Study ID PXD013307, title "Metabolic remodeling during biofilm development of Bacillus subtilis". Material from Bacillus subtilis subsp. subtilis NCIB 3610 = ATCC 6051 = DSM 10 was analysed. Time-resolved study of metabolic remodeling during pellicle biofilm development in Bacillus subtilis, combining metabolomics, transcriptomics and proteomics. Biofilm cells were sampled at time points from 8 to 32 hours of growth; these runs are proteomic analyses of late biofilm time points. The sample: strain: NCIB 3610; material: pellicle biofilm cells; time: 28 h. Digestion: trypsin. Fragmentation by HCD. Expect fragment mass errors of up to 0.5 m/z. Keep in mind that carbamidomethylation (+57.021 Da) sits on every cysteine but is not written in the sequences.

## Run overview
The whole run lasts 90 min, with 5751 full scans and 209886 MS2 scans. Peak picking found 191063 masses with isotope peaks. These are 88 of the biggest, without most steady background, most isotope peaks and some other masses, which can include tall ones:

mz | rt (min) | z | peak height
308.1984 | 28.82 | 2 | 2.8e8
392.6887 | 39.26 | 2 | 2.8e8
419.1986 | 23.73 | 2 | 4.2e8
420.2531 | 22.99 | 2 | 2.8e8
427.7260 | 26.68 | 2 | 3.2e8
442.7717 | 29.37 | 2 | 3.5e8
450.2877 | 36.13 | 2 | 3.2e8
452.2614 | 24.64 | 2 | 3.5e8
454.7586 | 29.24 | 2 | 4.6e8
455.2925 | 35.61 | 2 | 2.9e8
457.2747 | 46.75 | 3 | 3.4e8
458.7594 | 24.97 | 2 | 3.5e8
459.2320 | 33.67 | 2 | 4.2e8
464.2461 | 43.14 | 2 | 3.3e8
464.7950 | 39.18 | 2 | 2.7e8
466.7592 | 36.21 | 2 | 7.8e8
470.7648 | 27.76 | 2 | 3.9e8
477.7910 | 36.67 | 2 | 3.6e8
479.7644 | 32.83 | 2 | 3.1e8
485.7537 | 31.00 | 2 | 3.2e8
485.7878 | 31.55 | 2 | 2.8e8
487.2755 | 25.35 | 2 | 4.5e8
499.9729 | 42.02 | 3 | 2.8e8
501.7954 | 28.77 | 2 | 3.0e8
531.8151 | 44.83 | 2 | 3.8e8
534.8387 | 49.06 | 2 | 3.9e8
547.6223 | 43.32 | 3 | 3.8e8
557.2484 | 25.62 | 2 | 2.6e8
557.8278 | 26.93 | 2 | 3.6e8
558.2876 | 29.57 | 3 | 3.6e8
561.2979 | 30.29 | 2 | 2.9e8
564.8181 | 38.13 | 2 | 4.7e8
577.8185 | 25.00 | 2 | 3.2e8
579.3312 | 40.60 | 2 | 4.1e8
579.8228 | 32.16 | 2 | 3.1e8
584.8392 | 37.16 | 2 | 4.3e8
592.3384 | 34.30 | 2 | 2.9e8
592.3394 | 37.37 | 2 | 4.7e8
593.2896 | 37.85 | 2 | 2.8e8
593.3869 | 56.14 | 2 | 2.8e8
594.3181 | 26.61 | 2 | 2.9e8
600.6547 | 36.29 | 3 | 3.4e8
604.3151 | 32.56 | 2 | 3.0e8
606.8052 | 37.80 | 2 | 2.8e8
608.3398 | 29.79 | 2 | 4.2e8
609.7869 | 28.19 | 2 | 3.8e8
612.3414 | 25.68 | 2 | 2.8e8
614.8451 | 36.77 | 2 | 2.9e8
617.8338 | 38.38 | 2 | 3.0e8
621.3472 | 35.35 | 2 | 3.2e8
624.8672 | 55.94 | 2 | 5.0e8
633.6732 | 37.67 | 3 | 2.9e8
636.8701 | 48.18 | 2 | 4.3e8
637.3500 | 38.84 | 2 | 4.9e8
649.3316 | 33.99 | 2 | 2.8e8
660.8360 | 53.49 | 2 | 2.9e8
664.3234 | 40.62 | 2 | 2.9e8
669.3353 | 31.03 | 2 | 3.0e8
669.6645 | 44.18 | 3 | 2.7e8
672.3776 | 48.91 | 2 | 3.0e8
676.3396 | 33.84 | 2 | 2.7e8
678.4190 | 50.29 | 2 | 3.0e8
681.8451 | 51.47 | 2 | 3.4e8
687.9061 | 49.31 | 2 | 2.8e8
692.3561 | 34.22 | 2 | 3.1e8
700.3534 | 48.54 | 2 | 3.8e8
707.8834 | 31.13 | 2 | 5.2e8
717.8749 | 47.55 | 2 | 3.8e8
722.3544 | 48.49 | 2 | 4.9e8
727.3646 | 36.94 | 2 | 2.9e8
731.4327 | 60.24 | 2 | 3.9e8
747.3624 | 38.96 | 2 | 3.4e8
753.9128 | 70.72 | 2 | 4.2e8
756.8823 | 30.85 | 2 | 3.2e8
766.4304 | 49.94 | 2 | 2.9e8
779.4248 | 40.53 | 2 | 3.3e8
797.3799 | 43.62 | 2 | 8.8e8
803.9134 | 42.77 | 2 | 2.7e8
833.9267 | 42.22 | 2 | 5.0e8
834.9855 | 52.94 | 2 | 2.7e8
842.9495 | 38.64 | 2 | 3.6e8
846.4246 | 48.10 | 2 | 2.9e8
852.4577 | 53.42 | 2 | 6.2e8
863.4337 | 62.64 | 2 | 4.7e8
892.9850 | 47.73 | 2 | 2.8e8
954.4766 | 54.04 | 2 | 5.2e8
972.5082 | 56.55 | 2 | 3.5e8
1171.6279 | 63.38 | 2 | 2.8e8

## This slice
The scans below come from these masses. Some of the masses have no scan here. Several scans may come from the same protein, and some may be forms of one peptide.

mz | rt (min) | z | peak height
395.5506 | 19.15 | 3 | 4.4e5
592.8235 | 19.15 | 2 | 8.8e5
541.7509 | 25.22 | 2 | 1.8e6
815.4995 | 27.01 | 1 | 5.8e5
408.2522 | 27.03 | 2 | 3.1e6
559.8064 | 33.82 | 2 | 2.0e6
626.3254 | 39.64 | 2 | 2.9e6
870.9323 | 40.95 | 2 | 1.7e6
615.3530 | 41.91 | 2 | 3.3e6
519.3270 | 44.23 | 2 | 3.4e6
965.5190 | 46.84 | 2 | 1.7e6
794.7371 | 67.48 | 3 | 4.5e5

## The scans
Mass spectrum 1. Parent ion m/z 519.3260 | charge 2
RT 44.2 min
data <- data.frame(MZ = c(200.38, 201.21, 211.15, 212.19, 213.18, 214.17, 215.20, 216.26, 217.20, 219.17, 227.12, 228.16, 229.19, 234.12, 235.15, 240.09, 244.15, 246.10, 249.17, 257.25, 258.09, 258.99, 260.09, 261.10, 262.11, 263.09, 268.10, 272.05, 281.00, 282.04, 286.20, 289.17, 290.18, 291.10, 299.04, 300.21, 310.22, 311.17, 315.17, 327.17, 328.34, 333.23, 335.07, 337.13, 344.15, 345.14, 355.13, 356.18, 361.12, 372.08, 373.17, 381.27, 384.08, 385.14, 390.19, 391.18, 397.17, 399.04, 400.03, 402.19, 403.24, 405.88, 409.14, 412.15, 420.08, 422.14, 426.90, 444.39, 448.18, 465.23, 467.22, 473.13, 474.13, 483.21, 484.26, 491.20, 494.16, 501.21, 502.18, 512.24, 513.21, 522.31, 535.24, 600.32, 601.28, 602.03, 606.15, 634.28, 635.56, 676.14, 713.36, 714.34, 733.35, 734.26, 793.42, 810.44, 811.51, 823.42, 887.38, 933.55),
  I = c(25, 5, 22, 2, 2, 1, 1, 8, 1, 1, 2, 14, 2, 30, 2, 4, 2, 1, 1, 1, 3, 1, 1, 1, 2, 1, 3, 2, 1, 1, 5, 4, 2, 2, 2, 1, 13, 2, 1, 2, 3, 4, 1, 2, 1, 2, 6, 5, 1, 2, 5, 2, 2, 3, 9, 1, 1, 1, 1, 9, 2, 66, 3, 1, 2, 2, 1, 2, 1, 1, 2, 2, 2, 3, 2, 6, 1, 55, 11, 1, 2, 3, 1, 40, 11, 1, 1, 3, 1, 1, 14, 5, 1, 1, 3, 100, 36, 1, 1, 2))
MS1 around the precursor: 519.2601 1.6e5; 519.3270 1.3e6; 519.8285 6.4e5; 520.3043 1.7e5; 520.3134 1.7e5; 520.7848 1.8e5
Marked peaks:
ion	m/z
y2 +NR	289.17
y3 +L	402.19
y4 +V	501.21
y5 +V	600.32
y6 +L	713.36
y7 +P	810.44
y7^2	405.88
b2 +NI	228.16
y3-NH3	385.14
y4-H2O	483.21
y7-NH3	793.42
b2-NH3	211.15
y3 iso1	403.24
y4 iso1	502.18
y5 iso1	601.28
y6 iso1	714.34
y7 iso1	811.51
Ranked matches:
  NIPLVVLNR [98%]

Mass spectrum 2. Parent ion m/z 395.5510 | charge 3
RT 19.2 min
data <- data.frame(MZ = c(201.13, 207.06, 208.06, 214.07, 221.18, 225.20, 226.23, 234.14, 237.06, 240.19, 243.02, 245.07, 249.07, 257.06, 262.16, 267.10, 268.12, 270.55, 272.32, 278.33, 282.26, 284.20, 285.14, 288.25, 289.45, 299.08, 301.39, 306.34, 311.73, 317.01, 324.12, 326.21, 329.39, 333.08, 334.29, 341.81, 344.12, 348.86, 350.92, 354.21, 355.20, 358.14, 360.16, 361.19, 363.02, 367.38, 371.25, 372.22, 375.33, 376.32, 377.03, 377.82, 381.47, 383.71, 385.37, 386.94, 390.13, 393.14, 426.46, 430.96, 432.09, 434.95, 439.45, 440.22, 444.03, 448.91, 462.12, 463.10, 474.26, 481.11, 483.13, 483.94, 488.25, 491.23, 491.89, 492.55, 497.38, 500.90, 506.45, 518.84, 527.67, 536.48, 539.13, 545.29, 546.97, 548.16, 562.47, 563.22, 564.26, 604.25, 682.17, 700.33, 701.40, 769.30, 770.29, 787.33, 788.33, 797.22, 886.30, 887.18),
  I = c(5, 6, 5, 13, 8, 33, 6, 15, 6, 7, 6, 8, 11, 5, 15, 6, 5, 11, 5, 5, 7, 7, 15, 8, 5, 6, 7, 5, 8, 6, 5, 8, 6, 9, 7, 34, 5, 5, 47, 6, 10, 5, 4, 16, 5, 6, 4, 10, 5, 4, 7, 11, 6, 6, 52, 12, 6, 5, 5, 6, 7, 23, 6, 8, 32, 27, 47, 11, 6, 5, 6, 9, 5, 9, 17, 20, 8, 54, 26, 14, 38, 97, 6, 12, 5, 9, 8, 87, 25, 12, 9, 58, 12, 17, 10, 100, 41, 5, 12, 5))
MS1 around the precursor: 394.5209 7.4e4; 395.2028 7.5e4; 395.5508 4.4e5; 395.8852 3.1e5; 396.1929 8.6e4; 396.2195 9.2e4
Marked peaks:
ion	m/z
y2 +SR	262.16
y3 +V	361.19
y5 +TT	563.22
y6 +H	700.33
y6^2	350.92
y7 +S	787.33
y8 +V	886.30
y8^2	444.03
y9^2 +N	500.90
y10^2 +A	536.48
b3 +LAN	299.08
y2-NH3	245.07
y3-NH3	344.12
y5-H2O	545.29
y7-H2O	769.30
y9-H2O^2	491.89
b6-H2O	604.25
b5-H2O^2 or y6^3	234.14
y4 or b9^2	462.12
y5 iso1	564.26
y6 iso1	701.40
y7-H2O iso1	770.29
y7 iso1	788.33
y8 iso1	887.18
Ranked matches:
  LANVSHTTVSR [99%]

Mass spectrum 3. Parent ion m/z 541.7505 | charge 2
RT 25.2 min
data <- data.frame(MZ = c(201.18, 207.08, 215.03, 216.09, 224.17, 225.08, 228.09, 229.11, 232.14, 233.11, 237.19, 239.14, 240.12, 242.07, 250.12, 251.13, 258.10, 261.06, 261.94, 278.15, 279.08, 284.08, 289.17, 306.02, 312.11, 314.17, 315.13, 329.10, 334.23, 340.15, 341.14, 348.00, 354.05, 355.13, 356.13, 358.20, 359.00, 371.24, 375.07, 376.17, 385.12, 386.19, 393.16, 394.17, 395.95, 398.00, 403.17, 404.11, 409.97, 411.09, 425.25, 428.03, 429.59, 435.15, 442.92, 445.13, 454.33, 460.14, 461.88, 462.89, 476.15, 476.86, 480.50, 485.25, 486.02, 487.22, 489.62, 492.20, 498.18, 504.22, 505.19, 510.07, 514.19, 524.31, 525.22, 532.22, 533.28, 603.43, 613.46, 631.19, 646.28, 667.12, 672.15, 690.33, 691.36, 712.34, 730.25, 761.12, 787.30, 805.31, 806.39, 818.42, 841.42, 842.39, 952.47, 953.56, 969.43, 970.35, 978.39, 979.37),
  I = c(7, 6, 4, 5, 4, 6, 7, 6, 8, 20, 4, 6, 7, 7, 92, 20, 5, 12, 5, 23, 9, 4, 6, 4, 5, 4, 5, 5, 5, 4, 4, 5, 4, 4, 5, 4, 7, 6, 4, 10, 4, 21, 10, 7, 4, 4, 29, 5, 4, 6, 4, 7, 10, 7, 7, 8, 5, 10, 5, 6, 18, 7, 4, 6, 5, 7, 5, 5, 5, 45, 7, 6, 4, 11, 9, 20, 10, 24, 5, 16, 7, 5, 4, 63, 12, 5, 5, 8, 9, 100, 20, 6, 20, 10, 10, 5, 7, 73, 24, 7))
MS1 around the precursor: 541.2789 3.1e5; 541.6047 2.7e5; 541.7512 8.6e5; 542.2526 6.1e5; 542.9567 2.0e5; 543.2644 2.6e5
Marked peaks:
ion	m/z
y3 +PMR	403.17
y4 +T	504.22
y5 +V	603.43
y6 +S	690.33
y7 +D	805.31
b2 +NY	278.15
b3 +D	393.16
y3-NH3	386.19
y4-NH3	487.22
y7-H2O	787.30
b2-NH3	261.06
b3-H2O	375.07
b3-NH3	376.17
a2	250.12
y3 iso1	404.11
y4 iso1	505.19
y6 iso1	691.36
y7 iso1	806.39
Ranked matches:
  NYDSVTPMR [99%]

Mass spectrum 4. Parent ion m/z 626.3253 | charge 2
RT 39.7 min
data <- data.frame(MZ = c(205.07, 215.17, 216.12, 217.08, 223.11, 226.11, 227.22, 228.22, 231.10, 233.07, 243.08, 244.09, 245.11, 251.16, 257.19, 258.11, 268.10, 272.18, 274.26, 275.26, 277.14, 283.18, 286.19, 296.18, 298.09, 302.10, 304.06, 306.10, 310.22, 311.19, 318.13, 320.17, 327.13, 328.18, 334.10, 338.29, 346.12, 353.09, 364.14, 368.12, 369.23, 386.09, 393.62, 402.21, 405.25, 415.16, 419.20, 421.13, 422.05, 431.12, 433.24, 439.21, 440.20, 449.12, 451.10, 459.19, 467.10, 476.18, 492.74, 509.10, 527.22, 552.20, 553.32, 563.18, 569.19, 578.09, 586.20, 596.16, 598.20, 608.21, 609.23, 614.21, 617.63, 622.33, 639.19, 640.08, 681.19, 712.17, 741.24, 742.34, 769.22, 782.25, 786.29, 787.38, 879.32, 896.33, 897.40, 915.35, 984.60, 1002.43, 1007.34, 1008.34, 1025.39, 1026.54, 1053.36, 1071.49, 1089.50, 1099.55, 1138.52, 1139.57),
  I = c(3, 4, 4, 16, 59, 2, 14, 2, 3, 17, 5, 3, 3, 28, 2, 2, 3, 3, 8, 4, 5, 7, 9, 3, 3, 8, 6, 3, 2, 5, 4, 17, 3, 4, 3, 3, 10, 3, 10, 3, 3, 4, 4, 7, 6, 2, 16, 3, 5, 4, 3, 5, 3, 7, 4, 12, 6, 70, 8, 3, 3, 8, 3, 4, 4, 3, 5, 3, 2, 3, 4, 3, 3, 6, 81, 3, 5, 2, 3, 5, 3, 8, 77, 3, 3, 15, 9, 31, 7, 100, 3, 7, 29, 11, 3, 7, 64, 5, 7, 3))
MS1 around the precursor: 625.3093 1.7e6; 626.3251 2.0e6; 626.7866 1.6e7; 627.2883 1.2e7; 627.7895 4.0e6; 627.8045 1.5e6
Marked peaks:
ion	m/z
y2 +VR	274.26
y3 +M	405.25
y4 +F	552.20
y5 +E	681.19
y6 +T	782.25
y7 +N	896.33
y8 +E	1025.39
y9 +L	1138.52
b2 +IL	227.22
y7-NH3	879.32
y8-NH3	1008.34
a3	328.18
y7 iso1	897.40
y8 iso1	1026.54
y9 iso1	1139.57
Ranked matches:
  ILENTEFMVR [90%]

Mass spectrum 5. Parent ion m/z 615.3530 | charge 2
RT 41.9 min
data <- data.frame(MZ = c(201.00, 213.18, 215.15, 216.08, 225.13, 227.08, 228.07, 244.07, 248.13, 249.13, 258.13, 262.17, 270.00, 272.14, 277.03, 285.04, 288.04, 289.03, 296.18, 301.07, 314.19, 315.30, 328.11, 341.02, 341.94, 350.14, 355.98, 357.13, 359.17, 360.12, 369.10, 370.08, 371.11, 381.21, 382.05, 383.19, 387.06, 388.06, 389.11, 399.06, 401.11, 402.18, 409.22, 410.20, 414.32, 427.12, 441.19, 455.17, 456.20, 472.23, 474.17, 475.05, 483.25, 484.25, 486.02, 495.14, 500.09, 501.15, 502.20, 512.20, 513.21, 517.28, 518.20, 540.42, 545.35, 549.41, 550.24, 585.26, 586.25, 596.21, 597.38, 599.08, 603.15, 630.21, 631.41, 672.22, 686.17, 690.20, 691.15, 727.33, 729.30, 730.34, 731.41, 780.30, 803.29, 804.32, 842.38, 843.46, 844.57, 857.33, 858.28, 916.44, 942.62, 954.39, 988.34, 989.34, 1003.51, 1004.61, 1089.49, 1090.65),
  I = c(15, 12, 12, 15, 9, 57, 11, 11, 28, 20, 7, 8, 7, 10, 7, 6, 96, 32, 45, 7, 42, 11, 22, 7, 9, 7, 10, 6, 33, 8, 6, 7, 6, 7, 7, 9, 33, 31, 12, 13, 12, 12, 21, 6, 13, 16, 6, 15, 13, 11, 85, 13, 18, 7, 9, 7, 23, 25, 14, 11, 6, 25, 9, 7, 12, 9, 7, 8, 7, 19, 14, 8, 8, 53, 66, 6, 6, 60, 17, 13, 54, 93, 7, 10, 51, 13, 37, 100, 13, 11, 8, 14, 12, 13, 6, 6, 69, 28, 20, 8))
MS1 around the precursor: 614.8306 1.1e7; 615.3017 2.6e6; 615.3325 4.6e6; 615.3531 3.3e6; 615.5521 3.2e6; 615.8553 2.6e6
Marked peaks:
ion	m/z
y2 +TK	248.13
y4 +PE	474.17
y5 +E	603.15
y6 +S	690.20
y7 +I	803.29
y7^2	402.18
y8 +L	916.44
y9 +S	1003.51
b2 +LL	227.08
b3 +S	314.19
b4 +L	427.12
b5 +I	540.42
y5-H2O	585.26
y6-H2O	672.22
b3-H2O	296.18
b4-H2O	409.22
b4-H2O iso1	410.20
y4 iso1	475.05
y6 iso1	691.15
y7 iso1	804.32
y9 iso1	1004.61
Ranked matches:
  LLSLISEPETK [99%]

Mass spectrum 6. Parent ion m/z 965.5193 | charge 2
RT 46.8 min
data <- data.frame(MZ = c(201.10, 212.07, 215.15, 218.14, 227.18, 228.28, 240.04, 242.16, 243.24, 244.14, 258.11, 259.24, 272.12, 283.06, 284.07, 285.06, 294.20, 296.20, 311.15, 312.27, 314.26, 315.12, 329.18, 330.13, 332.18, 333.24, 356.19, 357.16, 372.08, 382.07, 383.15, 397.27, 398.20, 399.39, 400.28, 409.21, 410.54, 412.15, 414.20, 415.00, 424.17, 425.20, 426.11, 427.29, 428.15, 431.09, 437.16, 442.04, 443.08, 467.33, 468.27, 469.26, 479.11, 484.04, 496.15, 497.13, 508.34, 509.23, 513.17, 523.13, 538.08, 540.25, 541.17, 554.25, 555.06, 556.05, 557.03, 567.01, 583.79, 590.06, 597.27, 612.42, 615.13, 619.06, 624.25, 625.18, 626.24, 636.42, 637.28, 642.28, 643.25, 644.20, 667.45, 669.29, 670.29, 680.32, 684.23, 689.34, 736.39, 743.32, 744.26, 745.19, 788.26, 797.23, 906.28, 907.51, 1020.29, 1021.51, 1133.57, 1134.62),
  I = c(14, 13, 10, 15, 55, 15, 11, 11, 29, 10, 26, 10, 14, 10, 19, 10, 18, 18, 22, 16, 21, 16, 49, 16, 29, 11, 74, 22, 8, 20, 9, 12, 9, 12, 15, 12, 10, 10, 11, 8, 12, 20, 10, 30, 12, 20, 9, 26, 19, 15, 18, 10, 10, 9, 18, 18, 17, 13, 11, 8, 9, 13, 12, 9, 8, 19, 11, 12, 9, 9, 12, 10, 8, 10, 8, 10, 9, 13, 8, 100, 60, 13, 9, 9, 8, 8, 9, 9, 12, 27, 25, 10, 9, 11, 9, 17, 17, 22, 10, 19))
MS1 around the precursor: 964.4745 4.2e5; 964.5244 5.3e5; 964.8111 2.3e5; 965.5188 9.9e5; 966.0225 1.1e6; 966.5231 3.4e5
Marked peaks:
ion	m/z
y2 +AK	218.14
y3 +N	332.18
y6 +PNV	642.28
y7 +T	743.32
y10 +LNY	1133.57
b2 +IL	227.18
b3 +E	356.19
b4 +L	469.26
b5 +A	540.25
b6 +E	669.29
y2-NH3	201.10
y4-NH3	414.20
y6-H2O	624.25
b3 iso1	357.16
Ranked matches:
  ILELAEQLNYTPNVNAK [99%]

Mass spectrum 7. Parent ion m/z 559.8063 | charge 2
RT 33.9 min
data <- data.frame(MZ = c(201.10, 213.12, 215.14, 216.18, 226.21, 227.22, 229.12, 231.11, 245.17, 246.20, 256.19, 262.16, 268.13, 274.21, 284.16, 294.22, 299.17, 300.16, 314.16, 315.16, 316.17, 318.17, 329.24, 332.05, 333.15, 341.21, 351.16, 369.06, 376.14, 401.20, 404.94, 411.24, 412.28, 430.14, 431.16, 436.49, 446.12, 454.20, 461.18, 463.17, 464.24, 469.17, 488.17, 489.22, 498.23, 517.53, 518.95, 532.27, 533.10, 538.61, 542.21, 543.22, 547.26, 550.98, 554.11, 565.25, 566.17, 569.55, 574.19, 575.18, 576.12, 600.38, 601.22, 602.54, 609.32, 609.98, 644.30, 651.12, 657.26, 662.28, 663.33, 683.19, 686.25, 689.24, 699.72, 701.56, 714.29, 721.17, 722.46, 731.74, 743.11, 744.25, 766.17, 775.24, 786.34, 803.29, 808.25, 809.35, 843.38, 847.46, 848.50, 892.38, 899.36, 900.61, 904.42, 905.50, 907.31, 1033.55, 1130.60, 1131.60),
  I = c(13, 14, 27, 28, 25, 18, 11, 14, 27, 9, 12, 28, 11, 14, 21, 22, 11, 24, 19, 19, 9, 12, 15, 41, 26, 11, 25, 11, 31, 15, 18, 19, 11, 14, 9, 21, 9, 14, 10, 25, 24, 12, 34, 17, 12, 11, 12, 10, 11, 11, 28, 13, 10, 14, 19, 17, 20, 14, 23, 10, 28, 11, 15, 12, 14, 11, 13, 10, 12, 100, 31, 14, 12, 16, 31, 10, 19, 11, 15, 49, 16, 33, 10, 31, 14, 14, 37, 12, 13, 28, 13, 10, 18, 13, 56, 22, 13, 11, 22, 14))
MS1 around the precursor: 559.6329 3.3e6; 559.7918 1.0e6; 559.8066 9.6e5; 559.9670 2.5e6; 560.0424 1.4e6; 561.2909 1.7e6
Marked peaks:
ion	m/z
y2 +DK	262.16
y3 +N	376.14
y4 +S	463.17
y7 +NIL	803.29
y8 +T	904.42
b2 +TI	215.14
b3 +T	316.17
b4 +N	430.14
y4-NH3	446.12
y7-NH3	786.34
precursor-H2O^2	550.98
y8 iso1	905.50
Ranked matches:
  TITNILSNDK [90%]

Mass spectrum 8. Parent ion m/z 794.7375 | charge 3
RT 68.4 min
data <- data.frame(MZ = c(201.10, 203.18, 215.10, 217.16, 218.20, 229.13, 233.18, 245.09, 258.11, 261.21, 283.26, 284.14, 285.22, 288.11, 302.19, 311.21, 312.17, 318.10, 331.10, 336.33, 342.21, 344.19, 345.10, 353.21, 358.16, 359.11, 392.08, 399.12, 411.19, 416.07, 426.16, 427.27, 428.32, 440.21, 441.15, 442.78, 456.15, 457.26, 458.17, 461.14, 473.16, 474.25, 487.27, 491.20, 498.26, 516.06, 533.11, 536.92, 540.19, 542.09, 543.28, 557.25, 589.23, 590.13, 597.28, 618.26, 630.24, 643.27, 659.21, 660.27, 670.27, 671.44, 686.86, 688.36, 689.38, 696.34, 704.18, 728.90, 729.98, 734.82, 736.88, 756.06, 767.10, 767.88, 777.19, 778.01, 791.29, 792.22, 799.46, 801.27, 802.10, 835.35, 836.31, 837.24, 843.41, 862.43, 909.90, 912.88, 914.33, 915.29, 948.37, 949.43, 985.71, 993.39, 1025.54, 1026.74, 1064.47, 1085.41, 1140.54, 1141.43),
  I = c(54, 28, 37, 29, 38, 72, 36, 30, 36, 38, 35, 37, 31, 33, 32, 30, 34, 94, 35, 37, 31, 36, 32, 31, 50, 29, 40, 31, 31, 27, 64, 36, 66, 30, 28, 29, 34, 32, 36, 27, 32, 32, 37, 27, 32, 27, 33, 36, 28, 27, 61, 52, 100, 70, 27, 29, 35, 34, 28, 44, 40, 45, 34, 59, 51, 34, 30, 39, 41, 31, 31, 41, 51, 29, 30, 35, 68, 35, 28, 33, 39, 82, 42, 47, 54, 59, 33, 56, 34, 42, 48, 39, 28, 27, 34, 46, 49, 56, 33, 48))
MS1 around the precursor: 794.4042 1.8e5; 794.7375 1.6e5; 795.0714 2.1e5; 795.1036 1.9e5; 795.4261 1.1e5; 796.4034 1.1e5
Marked peaks: none made
Ranked matches: not identified

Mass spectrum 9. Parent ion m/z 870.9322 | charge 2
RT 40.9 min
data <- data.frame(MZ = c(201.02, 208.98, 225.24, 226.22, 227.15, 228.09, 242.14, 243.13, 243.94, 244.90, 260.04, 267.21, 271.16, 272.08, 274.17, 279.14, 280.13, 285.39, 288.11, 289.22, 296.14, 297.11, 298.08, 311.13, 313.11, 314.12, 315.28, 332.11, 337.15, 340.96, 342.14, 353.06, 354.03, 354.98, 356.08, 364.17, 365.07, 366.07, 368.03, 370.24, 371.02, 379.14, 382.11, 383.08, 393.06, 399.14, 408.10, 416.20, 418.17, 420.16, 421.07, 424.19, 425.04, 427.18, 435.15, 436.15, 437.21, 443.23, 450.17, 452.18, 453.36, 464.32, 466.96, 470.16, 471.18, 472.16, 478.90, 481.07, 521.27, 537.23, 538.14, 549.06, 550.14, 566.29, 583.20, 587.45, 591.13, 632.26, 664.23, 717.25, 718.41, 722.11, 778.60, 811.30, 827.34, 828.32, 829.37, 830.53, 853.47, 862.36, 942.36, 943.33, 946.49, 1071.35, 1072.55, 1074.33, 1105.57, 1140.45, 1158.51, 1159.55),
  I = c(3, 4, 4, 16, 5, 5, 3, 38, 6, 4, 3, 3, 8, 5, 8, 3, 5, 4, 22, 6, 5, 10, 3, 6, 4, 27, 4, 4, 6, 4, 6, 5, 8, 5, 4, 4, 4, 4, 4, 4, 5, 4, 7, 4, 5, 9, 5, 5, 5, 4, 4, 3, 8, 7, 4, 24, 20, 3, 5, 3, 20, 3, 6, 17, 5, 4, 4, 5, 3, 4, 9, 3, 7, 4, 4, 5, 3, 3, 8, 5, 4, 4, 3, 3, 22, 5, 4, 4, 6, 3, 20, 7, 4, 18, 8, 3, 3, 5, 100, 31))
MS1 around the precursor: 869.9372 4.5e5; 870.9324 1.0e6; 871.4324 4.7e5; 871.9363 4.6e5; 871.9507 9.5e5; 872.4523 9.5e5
Marked peaks:
ion	m/z
y2 +VR	274.17
y3 +Y	437.21
y5 +NL	664.23
y6 +Y	827.34
y7 +D	942.36
y8 +E	1071.35
y9 +S	1158.51
b3 +GVN	271.16
b4 +Q	399.14
b5 +A	470.16
b6 +I	583.20
y3-NH3	420.16
y9-H2O	1140.45
b4-NH3	382.11
b5-H2O	452.18
b6-NH3	566.29
a3	243.13
b5 iso1	471.18
y6 iso1	828.32
y7 iso1	943.33
y8 iso1	1072.55
y9 iso1	1159.55
Ranked matches:
  GVNQAISEDYNLYVR [99%]

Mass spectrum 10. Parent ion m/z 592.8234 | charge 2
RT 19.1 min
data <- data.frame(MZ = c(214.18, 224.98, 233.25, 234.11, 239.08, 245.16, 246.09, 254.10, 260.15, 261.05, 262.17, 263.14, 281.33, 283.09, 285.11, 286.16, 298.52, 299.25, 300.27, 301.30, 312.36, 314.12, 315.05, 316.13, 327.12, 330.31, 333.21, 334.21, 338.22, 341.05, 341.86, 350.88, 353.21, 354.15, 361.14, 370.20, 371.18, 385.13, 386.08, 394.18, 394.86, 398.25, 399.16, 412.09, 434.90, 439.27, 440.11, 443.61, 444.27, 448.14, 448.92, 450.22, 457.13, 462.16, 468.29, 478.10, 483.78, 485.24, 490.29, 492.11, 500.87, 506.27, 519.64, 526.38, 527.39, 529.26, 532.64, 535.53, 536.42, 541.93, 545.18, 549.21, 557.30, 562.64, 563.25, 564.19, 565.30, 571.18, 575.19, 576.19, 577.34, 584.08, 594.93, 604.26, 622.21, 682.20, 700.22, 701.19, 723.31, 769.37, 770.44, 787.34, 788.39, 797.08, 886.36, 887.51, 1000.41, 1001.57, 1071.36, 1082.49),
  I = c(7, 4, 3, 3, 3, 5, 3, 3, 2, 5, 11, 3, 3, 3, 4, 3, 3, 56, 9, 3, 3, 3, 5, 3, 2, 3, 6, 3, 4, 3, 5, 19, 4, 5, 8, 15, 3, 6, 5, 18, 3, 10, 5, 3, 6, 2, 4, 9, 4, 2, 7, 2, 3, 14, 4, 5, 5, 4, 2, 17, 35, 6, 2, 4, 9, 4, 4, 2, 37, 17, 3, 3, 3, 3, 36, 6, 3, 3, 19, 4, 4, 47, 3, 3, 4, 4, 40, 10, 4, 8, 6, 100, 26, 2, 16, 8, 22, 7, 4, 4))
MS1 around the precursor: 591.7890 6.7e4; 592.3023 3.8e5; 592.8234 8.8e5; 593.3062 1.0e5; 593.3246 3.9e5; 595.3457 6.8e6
Same neutral mass as scan 2, in a different charge state and at about the same time. Recurring here: scan 2's y5, y6, y6^2, y7, y8, y8^2, y9^2 and y10^2.
Marked peaks:
ion	m/z
y2 +SR	262.17
y3 +V	361.14
y4 +T	462.16
y5 +T	563.25
y6 +H	700.22
y6^2	350.88
y7 +S	787.34
y7^2	394.18
y8 +V	886.36
y8^2	443.61
y9 +N	1000.41
y9^2	500.87
y10^2 +A	536.42
b3 +LAN	299.25
b4 +V	398.25
b5 +S	485.24
b6 +H	622.21
b7 +T	723.31
y7-H2O	769.37
y10-H2O^2	527.39
b6-H2O	604.26
a4	370.20
precursor-H2O^2	584.08
y5 iso1	564.19
y6 iso1	701.19
y7 iso1	788.39
y8 iso1	887.51
y9 iso1	1001.57
Ranked matches:
  LANVSHTTVSR [99%]

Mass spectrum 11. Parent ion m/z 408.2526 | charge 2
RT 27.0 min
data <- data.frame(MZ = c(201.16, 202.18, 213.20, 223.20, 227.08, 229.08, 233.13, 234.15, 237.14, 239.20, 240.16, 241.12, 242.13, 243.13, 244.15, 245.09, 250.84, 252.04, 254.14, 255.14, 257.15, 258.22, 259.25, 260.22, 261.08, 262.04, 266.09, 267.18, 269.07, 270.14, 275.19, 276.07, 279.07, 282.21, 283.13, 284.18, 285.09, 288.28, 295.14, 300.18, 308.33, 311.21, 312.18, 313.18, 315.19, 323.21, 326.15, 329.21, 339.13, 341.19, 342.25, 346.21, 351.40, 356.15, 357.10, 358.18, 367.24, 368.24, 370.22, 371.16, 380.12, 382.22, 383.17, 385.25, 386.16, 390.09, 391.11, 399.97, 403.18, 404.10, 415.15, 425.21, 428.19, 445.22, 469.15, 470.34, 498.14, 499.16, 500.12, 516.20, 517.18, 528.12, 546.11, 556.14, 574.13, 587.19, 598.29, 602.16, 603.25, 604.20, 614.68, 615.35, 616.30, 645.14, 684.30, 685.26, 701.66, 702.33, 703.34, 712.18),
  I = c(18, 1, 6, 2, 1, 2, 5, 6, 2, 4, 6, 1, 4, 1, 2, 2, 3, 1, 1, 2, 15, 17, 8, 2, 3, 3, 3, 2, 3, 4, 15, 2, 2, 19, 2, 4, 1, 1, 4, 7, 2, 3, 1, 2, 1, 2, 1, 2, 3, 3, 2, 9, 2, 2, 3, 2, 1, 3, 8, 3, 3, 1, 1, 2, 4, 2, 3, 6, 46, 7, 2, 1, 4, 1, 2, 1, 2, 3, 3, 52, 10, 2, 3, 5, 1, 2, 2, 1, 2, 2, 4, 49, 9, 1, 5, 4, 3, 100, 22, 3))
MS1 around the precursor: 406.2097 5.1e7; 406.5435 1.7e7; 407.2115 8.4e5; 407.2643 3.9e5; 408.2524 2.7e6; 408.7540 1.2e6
Marked peaks:
ion	m/z
y2 +QK	275.19
y3 +A	346.21
y4 +G	403.18
y5 +L	516.20
y6 +V	615.35
y7 +S	702.33
b2 +IS	201.16
b3 +V	300.18
y2-H2O	257.15
y2-NH3	258.22
y3-NH3	329.21
y4-NH3	386.16
b3-H2O	282.21
y4 iso1	404.10
y5 iso1	517.18
y6 iso1	616.30
y7 iso1	703.34
Ranked matches:
  ISVLGAQK [99%]

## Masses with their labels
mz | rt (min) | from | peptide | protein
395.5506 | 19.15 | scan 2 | LANVSHTTVSR | exuR
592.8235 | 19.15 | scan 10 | LANVSHTTVSR | exuR
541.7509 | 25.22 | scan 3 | NYDSVTPMR | exuR
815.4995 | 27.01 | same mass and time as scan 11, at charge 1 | ISVLGAQK | exuR
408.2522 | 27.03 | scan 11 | ISVLGAQK | exuR
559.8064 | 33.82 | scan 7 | TITNILSNDK | exuR
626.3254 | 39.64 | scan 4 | ILENTEFMVR | exuR
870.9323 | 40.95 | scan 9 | GVNQAISEDYNLYVR | exuR
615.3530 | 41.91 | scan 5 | LLSLISEPETK | exuR
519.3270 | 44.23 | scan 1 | NIPLVVLNR | exuR
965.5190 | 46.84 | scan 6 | ILELAEQLNYTPNVNAK | exuR
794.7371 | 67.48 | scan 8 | no label | -

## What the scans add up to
- Scans 1, 2, 3, 4, 5, 6, 7, 9, 10 and 11: 9 peptides of Probable HTH-type transcriptional repressor ExuR (exuR, Q9JMQ1). These scans cover residues 10-20, 36-52, 84-98, 105-113, 137-145, 151-160, 294-312 and 316-325 of its 333 residues.